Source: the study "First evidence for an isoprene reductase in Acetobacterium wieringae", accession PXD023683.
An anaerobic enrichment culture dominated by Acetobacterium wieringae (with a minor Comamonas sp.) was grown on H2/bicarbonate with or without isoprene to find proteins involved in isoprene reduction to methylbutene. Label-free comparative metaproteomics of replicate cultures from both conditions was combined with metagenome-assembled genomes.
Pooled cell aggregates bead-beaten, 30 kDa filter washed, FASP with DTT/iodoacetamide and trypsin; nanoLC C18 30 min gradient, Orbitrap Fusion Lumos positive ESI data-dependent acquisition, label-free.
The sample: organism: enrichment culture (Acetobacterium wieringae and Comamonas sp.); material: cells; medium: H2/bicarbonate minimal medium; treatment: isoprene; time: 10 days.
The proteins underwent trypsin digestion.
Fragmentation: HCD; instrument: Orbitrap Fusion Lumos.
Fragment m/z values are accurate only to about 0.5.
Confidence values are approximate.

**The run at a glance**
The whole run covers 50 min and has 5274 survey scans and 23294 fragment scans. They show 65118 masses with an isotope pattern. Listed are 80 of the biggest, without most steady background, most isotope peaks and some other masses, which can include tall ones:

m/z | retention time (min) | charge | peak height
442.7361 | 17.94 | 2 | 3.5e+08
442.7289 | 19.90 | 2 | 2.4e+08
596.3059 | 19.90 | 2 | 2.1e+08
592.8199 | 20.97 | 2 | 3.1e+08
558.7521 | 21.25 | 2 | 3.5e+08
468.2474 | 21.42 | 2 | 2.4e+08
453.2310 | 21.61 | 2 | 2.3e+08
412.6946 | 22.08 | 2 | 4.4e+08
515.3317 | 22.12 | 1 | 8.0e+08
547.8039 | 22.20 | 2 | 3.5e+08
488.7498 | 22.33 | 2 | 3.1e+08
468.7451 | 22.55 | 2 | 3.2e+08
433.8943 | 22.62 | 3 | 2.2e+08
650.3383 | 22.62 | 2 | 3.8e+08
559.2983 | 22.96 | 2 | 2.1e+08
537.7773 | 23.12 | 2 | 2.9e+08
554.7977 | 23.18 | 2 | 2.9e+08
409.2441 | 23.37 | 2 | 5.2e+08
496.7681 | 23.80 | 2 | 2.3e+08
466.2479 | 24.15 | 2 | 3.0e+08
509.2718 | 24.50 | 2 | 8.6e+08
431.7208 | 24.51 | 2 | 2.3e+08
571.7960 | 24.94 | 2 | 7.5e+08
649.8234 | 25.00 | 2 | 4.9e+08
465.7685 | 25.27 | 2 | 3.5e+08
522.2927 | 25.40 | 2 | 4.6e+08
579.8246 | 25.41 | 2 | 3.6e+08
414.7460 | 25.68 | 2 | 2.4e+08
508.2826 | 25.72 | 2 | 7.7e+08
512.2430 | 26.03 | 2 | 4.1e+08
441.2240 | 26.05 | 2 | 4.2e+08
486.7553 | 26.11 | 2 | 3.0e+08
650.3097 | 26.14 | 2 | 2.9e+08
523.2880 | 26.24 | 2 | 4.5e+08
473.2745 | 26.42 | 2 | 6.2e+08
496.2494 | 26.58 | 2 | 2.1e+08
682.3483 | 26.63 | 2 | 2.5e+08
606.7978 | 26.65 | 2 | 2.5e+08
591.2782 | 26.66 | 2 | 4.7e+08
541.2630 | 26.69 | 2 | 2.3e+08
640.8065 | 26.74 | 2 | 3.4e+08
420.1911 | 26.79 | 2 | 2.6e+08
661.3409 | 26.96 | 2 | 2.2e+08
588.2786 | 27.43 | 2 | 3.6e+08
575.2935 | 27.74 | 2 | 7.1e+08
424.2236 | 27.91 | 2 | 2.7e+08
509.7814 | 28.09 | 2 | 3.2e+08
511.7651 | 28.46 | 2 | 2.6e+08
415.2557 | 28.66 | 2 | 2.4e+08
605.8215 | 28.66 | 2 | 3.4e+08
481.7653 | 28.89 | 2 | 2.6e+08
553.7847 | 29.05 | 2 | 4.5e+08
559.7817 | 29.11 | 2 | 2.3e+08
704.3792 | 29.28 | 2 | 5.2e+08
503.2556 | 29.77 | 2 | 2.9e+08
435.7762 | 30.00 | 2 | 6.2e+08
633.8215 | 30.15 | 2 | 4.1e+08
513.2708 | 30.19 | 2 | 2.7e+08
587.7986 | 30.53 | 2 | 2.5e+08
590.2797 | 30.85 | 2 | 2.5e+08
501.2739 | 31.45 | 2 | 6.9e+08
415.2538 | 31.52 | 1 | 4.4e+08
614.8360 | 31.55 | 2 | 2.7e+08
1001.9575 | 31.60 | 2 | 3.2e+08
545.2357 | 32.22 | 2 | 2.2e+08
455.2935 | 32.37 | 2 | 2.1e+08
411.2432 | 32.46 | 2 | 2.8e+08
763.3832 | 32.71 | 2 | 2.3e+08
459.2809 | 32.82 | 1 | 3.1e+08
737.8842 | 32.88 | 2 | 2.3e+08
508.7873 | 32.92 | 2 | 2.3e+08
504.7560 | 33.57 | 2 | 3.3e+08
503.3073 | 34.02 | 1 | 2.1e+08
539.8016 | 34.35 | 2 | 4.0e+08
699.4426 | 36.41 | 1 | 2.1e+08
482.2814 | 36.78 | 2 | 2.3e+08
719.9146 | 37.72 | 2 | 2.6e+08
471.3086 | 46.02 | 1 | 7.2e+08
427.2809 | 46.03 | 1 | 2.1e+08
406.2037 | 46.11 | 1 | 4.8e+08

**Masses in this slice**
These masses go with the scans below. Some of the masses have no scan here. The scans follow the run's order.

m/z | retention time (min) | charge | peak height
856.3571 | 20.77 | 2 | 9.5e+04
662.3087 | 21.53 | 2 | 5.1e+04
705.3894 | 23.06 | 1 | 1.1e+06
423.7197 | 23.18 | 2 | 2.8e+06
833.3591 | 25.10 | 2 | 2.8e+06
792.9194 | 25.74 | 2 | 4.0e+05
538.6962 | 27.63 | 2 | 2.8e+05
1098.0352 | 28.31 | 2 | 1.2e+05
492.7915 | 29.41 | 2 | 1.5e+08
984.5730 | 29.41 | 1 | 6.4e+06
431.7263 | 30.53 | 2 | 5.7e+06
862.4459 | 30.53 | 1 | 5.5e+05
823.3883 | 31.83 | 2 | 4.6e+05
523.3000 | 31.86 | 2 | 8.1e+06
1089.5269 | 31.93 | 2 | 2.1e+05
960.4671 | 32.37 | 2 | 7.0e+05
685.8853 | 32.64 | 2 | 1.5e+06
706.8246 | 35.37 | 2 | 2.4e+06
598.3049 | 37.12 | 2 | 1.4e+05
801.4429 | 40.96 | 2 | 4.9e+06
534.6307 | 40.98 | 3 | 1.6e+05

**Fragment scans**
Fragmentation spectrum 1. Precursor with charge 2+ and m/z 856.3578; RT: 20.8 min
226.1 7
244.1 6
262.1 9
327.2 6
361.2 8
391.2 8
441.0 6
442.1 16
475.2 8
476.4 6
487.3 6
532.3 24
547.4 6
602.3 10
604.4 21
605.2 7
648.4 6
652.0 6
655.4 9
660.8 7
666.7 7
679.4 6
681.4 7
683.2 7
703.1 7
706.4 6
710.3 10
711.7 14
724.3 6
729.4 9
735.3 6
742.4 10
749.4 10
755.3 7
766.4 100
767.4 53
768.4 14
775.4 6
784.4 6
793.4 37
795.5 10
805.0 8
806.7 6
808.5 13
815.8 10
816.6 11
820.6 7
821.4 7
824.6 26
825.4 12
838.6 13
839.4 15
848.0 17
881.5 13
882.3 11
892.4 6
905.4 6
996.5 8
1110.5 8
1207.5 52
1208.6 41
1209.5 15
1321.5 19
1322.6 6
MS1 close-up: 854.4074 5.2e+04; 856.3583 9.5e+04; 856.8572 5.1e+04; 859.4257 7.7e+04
Peaks accounted for: no assignments
Candidate peptides: unknown

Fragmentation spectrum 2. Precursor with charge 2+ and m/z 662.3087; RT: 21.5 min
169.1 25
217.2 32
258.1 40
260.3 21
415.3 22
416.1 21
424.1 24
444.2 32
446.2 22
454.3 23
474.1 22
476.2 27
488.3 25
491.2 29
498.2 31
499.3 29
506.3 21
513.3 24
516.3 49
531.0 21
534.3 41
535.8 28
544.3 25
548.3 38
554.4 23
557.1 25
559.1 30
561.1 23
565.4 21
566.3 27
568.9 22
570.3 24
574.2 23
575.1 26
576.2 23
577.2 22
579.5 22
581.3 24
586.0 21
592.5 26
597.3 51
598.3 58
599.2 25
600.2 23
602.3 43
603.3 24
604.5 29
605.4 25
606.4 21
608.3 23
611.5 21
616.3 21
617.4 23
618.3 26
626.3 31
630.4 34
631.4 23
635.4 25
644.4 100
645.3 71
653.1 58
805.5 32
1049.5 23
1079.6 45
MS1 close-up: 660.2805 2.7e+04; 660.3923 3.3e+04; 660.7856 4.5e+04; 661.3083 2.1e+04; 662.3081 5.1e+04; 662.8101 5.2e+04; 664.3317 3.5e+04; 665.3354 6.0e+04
Peaks accounted for: no assignments
Candidate peptides: no confident match

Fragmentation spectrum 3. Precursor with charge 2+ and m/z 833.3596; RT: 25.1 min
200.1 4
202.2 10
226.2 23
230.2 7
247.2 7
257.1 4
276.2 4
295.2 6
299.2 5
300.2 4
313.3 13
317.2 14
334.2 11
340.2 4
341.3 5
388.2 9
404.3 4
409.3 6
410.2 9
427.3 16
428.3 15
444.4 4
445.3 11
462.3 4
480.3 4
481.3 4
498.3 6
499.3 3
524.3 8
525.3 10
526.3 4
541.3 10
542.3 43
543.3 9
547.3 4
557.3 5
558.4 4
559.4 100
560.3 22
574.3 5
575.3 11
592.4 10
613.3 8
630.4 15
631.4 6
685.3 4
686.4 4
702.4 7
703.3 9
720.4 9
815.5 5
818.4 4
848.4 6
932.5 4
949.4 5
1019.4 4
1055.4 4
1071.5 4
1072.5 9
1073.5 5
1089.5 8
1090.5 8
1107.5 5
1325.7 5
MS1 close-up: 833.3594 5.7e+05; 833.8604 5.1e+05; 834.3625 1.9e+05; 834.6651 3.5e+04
Peaks accounted for:
ion	m/z
y2	247.2
y3	334.2
y4	462.3
y5	559.4
y6	630.4
y8	818.4
b3	317.2
b4	388.2
b5	445.3
b6	592.4
b7	720.4
b8	848.4
b9	949.4
b11	1107.5
y2-NH3	230.2
y4-H2O	444.4
y5-H2O	541.3
y5-NH3	542.3
y6-NH3	613.3
b3-H2O	299.2
b5-H2O	427.3
b6-H2O	574.3
b6-NH3	575.3
b7-H2O	702.4
b7-NH3	703.3
b9-NH3	932.5
b10-NH3	1019.4
b11-H2O	1089.5
b11-NH3	1090.5
y5-NH3 isotope	543.3
y5 isotope	560.3
y6 isotope	631.4
Candidate peptides:
1. DSNAGFQQTSAPQSNN | 0.99

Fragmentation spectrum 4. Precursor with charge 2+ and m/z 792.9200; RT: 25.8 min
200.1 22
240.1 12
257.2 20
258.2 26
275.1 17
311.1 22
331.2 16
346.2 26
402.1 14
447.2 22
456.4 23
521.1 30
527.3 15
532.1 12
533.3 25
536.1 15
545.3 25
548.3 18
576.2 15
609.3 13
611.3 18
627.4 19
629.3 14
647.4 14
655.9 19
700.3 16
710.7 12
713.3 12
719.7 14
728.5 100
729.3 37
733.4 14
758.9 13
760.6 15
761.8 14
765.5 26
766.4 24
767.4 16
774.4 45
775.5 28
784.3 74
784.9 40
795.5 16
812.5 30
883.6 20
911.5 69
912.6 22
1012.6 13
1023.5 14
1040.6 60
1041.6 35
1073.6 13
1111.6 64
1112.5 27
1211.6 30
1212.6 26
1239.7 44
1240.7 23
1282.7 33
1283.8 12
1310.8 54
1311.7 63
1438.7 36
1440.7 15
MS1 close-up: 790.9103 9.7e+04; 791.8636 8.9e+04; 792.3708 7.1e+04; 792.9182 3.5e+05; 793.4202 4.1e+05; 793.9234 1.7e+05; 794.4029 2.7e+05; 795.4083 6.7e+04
Peaks accounted for:
ion	m/z
y2	275.1
y3	346.2
y5	545.3
y10	1073.6
y13++	728.5
b5	627.4
b7	812.5
b8	911.5
b9	1040.6
b9++	521.1
b10	1111.6
b11	1239.7
b12	1310.8
b12++	655.9
b13	1438.7
y2-H2O	257.2
y2-NH3	258.2
y5-H2O	527.3
b5-H2O	609.3
b7-NH3	795.5
b9-NH3	1023.5
a8	883.6
a9	1012.6
b8++ or y4-H2O	456.4
parent-H2O++	784.3
b8 isotope	912.6
b9 isotope	1041.6
b10 isotope	1112.5
b11 isotope	1240.7
Candidate peptides:
1. EIIRDANVEAQAQK | 0.99

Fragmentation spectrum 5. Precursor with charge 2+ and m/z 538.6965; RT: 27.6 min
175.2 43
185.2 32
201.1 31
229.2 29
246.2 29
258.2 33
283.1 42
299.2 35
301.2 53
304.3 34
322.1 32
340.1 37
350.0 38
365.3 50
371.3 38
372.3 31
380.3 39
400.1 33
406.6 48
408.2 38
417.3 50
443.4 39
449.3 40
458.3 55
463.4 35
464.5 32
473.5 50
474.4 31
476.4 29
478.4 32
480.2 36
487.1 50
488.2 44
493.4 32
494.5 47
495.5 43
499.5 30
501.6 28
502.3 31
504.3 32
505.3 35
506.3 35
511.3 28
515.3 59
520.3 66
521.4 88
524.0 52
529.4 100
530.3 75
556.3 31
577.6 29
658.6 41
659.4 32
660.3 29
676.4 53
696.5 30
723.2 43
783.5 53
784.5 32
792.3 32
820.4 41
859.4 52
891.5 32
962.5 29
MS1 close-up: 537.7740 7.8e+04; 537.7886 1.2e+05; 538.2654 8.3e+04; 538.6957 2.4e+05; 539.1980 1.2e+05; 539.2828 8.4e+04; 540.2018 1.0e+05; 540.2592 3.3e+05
Peaks accounted for: no assignments
Candidate peptides: no peptide assigned

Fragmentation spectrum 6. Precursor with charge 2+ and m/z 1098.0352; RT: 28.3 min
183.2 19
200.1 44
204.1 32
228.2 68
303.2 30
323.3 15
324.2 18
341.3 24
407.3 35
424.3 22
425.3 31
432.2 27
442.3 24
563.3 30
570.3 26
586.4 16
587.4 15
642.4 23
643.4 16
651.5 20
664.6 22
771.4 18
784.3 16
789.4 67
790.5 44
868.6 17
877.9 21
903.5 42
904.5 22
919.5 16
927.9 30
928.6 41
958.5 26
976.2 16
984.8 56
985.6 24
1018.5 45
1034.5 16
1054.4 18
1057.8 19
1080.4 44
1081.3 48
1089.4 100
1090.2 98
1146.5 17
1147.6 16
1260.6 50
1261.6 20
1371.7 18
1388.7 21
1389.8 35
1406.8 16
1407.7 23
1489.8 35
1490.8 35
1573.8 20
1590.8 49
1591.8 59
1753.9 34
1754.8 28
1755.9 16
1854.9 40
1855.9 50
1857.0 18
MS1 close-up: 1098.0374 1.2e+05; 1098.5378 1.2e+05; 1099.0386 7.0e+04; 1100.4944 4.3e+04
Peaks accounted for:
ion	m/z
y2	204.1
y3	303.2
y4	432.2
y5	563.3
y7	789.4
y8	903.5
y9	1018.5
y10	1146.5
y11	1260.6
y12	1388.7
y13	1489.8
y14	1590.8
y15	1753.9
y16	1854.9
y16++	927.9
y17++	984.8
b2	228.2
b3	341.3
b4	442.3
b12	1406.8
y7-H2O	771.4
y12-NH3	1371.7
y14-NH3	1573.8
y15-H2O++	868.6
b3-H2O	323.3
b3-NH3	324.2
b4-H2O	424.3
b4-NH3	425.3
a2	200.1
parent-H2O++	1089.4
y7 isotope	790.5
y8 isotope	904.5
y10 isotope	1147.6
y11 isotope	1261.6
y13 isotope	1490.8
y14 isotope	1591.8
y15 isotope	1754.8
y16 isotope	1855.9
Candidate peptides:
1. QVITYTTQNKDNPEMEVGK | 0.99

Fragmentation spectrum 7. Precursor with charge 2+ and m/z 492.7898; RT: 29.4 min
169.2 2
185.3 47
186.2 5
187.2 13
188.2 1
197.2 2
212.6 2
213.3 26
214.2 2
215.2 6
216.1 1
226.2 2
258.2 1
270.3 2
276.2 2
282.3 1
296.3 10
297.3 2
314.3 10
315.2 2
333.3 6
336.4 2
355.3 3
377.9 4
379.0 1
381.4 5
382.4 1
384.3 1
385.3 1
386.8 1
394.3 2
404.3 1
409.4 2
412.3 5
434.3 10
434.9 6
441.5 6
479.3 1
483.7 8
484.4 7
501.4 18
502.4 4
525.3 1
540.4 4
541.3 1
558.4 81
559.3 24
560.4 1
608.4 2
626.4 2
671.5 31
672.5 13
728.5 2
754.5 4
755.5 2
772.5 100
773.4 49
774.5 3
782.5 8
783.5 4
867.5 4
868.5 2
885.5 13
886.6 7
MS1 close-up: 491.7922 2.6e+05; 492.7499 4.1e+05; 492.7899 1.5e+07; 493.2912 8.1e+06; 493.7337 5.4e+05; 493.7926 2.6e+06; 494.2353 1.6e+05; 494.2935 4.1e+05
Peaks accounted for:
ion	m/z
y3	333.3
y5	501.4
y6	558.4
y7	671.5
y8	772.5
y9	885.5
b2	213.3
b3	314.3
y6-H2O	540.4
y8-H2O	754.5
y9-H2O	867.5
y9-H2O++	434.3
b3-H2O	296.3
b4-H2O	409.4
a2	185.3
y5 isotope	502.4
y6-H2O isotope	541.3
y6 isotope	559.3
y7 isotope	672.5
y8 isotope	773.4
y9 isotope	886.6
Candidate peptides:
1. VLTIGPAGEK | 0.99

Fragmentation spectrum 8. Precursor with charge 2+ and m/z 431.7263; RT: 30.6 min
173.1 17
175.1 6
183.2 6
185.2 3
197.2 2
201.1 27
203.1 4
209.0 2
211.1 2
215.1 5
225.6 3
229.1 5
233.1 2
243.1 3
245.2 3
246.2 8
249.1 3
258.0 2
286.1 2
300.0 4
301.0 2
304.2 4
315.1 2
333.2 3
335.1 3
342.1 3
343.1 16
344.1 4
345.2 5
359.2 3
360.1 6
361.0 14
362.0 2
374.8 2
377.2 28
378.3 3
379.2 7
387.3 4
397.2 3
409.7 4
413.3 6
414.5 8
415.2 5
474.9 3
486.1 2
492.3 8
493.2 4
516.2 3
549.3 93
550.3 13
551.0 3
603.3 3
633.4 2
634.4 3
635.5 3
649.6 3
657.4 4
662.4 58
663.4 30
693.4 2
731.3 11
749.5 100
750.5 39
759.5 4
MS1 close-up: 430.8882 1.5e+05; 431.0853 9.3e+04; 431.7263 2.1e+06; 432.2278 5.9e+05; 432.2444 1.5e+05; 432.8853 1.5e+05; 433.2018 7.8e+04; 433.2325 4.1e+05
Peaks accounted for:
ion	m/z
y1	175.1
y2	246.2
y3	377.2
y4	492.3
y5	549.3
y6	662.4
y7	749.5
b2	201.1
y2-NH3	229.1
y3-H2O	359.2
y7-H2O	731.3
b2-H2O	183.2
a2	173.1
a3	286.1
y3 isotope	378.3
y5 isotope	550.3
y6 isotope	663.4
y7 isotope	750.5
Candidate peptides:
1. ISIGDMAR | 0.99

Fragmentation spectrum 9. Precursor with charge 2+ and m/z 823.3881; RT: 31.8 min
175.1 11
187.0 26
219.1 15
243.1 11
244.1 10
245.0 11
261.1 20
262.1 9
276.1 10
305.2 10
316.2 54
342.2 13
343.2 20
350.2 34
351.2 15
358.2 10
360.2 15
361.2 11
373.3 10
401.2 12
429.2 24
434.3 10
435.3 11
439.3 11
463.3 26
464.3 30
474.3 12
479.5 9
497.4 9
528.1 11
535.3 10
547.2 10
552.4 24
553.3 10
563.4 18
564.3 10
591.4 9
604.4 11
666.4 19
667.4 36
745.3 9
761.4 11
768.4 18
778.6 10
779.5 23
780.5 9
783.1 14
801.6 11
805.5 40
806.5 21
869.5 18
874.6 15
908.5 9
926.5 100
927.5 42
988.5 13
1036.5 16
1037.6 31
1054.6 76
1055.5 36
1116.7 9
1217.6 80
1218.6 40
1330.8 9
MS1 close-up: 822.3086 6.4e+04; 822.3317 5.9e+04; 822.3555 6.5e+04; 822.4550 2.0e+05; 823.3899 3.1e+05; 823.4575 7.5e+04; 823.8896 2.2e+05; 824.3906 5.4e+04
Peaks accounted for:
ion	m/z
y1	175.1
y2	276.1
y3	439.3
y4	552.4
y5	667.4
y6	768.4
y7	869.5
y7++	435.3
y8	926.5
y9	1054.6
y10	1217.6
y11	1330.8
b2	187.0
b3	316.2
b4	429.2
y8-H2O	908.5
y9-H2O	1036.5
a4	401.2
y4 isotope	553.3
y8 isotope	927.5
y9 isotope	1055.5
y10 isotope	1218.6
Candidate peptides:
1. ADELYQGTTDLYTR | 0.99

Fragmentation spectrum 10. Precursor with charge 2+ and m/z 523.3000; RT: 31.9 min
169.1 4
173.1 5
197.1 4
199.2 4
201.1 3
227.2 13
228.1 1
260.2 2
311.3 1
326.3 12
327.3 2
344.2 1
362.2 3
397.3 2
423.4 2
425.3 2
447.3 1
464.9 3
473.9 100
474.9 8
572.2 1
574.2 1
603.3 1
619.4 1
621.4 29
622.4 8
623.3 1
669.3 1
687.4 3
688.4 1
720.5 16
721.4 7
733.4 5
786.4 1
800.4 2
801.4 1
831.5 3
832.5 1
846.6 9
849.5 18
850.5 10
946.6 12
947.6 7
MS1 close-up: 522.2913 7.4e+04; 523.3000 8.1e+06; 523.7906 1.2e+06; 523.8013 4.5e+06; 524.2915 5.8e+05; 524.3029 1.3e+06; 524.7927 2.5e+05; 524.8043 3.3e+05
Peaks accounted for:
ion	m/z
y2	260.2
y3	423.4
y5	621.4
y6	720.5
y7	849.5
y8	946.6
y8++	473.9
b2	197.1
b3	326.3
b4	425.3
b7	786.4
y7-H2O	831.5
y8-H2O++	464.9
a2	169.1
y5 isotope	622.4
y6 isotope	721.4
y7 isotope	850.5
y8 isotope	947.6
Candidate peptides:
1. VPEVPTYIK | 0.99

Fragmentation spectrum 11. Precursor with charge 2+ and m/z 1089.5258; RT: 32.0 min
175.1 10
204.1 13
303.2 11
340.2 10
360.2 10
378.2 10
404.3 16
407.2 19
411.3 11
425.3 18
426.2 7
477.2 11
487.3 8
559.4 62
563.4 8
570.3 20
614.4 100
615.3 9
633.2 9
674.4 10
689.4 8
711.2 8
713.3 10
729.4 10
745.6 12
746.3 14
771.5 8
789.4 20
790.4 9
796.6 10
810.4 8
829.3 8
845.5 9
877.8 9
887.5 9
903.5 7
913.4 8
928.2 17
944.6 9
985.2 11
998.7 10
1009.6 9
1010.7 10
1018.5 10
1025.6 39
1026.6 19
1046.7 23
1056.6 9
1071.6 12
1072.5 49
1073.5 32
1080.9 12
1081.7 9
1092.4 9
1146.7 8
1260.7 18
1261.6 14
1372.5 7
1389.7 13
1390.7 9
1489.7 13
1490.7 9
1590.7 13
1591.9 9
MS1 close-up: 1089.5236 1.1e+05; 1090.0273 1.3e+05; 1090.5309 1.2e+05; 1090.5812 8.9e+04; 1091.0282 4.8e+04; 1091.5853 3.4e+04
Against scan 6, this peptide measures about 17.02 Da lighter. Recurring here: that scan's y7, y8, y9, y10, y11, y13, y14 and y16++. Moved by the same mass: that scan's b4 to 425.3, b12 to 1389.7.
Peaks accounted for:
ion	m/z
y2	204.1
y3	303.2
y5	563.4
y7	789.4
y8	903.5
y9	1018.5
y10	1146.7
y11	1260.7
y13	1489.7
y13++	745.6
y14	1590.7
y16++	928.2
b4	425.3
b6	689.4
b7	790.4
b12	1389.7
y7-H2O	771.5
b4-H2O	407.2
b5-H2O	570.3
y11 isotope	1261.6
b12 isotope	1390.7
y13 isotope	1490.7
y14 isotope	1591.9
Candidate peptides:
1. [Gln->pyro-Glu]-QVITYTTQNKDNPEMEVGK | 0.99

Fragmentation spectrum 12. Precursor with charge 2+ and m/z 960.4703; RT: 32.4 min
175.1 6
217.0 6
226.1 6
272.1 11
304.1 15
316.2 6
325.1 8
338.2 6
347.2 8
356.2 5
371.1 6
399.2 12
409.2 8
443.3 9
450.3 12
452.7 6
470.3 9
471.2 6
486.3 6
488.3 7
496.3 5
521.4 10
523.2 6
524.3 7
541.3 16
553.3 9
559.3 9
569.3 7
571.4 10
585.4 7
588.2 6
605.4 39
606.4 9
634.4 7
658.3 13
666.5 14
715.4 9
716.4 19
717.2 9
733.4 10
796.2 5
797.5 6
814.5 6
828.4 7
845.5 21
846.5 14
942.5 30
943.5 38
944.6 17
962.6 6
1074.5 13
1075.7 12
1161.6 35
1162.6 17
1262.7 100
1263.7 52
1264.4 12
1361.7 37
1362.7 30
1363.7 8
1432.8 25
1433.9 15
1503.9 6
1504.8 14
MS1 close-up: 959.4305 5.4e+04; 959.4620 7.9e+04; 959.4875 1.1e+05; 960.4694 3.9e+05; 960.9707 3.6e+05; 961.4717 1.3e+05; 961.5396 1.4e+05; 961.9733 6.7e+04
Peaks accounted for:
ion	m/z
y1	175.1
y3	347.2
y7	716.4
y8	845.5
y10	1074.5
y11	1161.6
y12	1262.7
y13	1361.7
y14	1432.8
y15	1503.9
b3	304.1
b5	488.3
b6	559.3
b7	658.3
y4-NH3	443.3
b4-H2O	399.2
b5-H2O	470.3
b6-H2O	541.3
b10-H2O or y9-H2O	942.5
b10-NH3 or y9-NH3	943.5
y7 isotope	717.2
y11 isotope	1162.6
y12 isotope	1263.7
y13 isotope	1362.7
y14 isotope	1433.9
Candidate peptides:
1. TDSLAAVTSNDEANALTAR | 0.99

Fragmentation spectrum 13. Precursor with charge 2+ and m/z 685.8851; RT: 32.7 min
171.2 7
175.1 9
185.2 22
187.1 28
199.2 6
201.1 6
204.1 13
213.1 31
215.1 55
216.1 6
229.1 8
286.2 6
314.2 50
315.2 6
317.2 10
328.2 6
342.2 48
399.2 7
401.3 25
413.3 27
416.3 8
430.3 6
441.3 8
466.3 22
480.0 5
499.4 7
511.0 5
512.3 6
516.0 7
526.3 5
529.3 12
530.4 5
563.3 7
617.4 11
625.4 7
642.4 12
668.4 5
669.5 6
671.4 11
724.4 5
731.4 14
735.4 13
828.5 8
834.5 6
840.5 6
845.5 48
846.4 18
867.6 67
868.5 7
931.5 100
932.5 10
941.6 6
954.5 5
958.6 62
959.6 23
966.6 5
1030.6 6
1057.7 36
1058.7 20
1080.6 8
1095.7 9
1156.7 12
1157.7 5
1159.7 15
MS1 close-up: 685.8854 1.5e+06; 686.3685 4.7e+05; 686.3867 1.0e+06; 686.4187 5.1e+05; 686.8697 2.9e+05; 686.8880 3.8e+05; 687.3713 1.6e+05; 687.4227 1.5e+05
Peaks accounted for:
ion	m/z
y2	204.1
y3	317.2
y4	416.3
y5	530.4
y6	617.4
y7	731.4
y8	845.5
y9	958.6
y9++	480.0
y10	1057.7
y10++	529.3
y11	1156.7
b2	215.1
b3	314.2
b4	413.3
b5	526.3
y4-NH3	399.2
y5-H2O	512.3
y8-NH3	828.5
y9-NH3	941.6
a3	286.2
a2 or y2-NH3	187.1
y8 isotope	846.4
y9 isotope	959.6
y10 isotope	1058.7
y11 isotope	1157.7
Candidate peptides:
1. DVVVINNSNVLGK | 0.99

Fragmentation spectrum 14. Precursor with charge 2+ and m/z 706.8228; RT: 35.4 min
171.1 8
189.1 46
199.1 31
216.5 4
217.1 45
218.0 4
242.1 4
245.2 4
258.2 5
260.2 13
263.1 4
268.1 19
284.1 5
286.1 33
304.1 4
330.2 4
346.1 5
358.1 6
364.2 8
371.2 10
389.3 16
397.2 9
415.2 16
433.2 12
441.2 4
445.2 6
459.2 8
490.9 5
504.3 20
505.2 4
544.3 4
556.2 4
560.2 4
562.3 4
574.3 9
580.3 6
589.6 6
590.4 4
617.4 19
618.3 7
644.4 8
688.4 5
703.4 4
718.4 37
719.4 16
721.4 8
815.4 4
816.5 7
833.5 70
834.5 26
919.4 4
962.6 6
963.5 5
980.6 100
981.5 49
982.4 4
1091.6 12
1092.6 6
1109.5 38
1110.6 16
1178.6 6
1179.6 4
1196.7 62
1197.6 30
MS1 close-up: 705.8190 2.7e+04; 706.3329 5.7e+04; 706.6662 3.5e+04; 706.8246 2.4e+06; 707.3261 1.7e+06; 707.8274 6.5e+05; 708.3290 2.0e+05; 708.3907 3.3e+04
Peaks accounted for:
ion	m/z
y2	260.2
y3	389.3
y4	504.3
y5	617.4
y6	718.4
y7	833.5
y8	980.6
y8++	490.9
y9	1109.5
y10	1196.7
b2	217.1
b3	304.1
b4	433.2
b5	580.3
y2-H2O	242.1
y3-H2O	371.2
y7-H2O	815.4
y7-NH3	816.5
y8-H2O	962.6
y9-H2O	1091.6
y10-H2O	1178.6
b2-H2O	199.1
b3-H2O	286.1
b4-H2O	415.2
b5-H2O	562.3
a2	189.1
y4 isotope	505.2
y5 isotope	618.3
y6 isotope	719.4
y7 isotope	834.5
y8 isotope	981.5
y9 isotope	1110.6
y10 isotope	1197.6
Candidate peptides:
1. DTSEFDTLDELK | 0.99

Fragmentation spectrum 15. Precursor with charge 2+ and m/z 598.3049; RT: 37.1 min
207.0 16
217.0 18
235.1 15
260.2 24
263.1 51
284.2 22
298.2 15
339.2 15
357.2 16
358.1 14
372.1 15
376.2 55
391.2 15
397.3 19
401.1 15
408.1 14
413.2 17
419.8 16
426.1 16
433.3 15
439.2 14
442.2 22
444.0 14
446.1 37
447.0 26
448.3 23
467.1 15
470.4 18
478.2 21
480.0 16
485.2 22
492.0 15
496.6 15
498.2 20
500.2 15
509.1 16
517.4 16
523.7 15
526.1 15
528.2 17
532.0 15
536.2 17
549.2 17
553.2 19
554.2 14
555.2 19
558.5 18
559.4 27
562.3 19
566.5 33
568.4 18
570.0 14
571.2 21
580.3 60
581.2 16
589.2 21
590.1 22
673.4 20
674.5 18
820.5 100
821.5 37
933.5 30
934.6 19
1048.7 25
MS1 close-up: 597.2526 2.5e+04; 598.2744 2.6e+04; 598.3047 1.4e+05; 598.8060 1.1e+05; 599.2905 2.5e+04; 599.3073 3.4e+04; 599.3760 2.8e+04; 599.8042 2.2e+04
Peaks accounted for:
ion	m/z
y2	260.2
y4	446.1
y5	559.4
y6	673.4
y7	820.5
y8	933.5
y9	1048.7
b2	263.1
b3	376.2
a2	235.1
y7 isotope	821.5
y8 isotope	934.6
Candidate peptides:
1. M[Oxidation]DIFNIGEIK | 0.99

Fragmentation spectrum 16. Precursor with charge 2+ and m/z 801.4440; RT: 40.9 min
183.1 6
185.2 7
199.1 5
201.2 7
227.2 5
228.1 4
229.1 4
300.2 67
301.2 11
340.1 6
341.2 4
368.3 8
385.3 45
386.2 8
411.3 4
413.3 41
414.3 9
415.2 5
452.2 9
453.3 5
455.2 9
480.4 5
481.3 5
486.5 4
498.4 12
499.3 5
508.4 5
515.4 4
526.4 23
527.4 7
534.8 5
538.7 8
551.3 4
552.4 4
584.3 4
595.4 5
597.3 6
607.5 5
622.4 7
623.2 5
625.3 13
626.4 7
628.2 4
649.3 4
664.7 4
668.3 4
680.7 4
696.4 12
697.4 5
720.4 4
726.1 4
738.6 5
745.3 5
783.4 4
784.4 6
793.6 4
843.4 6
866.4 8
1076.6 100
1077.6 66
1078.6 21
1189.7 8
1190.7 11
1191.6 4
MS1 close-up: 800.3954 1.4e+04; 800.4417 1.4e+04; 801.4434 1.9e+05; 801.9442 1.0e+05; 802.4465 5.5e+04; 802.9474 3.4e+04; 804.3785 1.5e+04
Peaks accounted for:
ion	m/z
y4	452.2
y5	551.3
y6	622.4
y8	866.4
y10	1076.6
y10++	538.7
y11	1189.7
b2	185.2
b3	300.2
b4	413.3
b5	526.4
y7-NH3	720.4
b5-H2O	508.4
a4	385.3
a5	498.4
b4 isotope	414.3
b5 isotope	527.4
y10 isotope	1077.6
Candidate peptides:
1. LADIIPIEDAVAFSK | 0.99

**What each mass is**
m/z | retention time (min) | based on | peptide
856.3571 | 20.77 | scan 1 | no label
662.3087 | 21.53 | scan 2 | no label
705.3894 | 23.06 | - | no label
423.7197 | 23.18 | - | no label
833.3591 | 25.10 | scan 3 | DSNAGFQQTSAPQSNN
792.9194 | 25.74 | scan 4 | EIIRDANVEAQAQK
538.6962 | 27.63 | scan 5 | no label
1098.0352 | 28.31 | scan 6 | QVITYTTQNKDNPEMEVGK
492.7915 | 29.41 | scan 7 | VLTIGPAGEK
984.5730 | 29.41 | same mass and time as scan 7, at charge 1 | VLTIGPAGEK
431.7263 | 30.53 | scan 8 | ISIGDMAR
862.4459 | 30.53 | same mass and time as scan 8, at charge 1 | ISIGDMAR
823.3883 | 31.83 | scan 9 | ADELYQGTTDLYTR
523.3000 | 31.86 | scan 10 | VPEVPTYIK
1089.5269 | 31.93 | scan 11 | [Gln->pyro-Glu]-QVITYTTQNKDNPEMEVGK
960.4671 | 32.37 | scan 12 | TDSLAAVTSNDEANALTAR
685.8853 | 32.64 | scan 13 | DVVVINNSNVLGK
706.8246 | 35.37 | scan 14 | DTSEFDTLDELK
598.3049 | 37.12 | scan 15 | M[Oxidation]DIFNIGEIK
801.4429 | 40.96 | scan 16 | LADIIPIEDAVAFSK
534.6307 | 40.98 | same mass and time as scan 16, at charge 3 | LADIIPIEDAVAFSK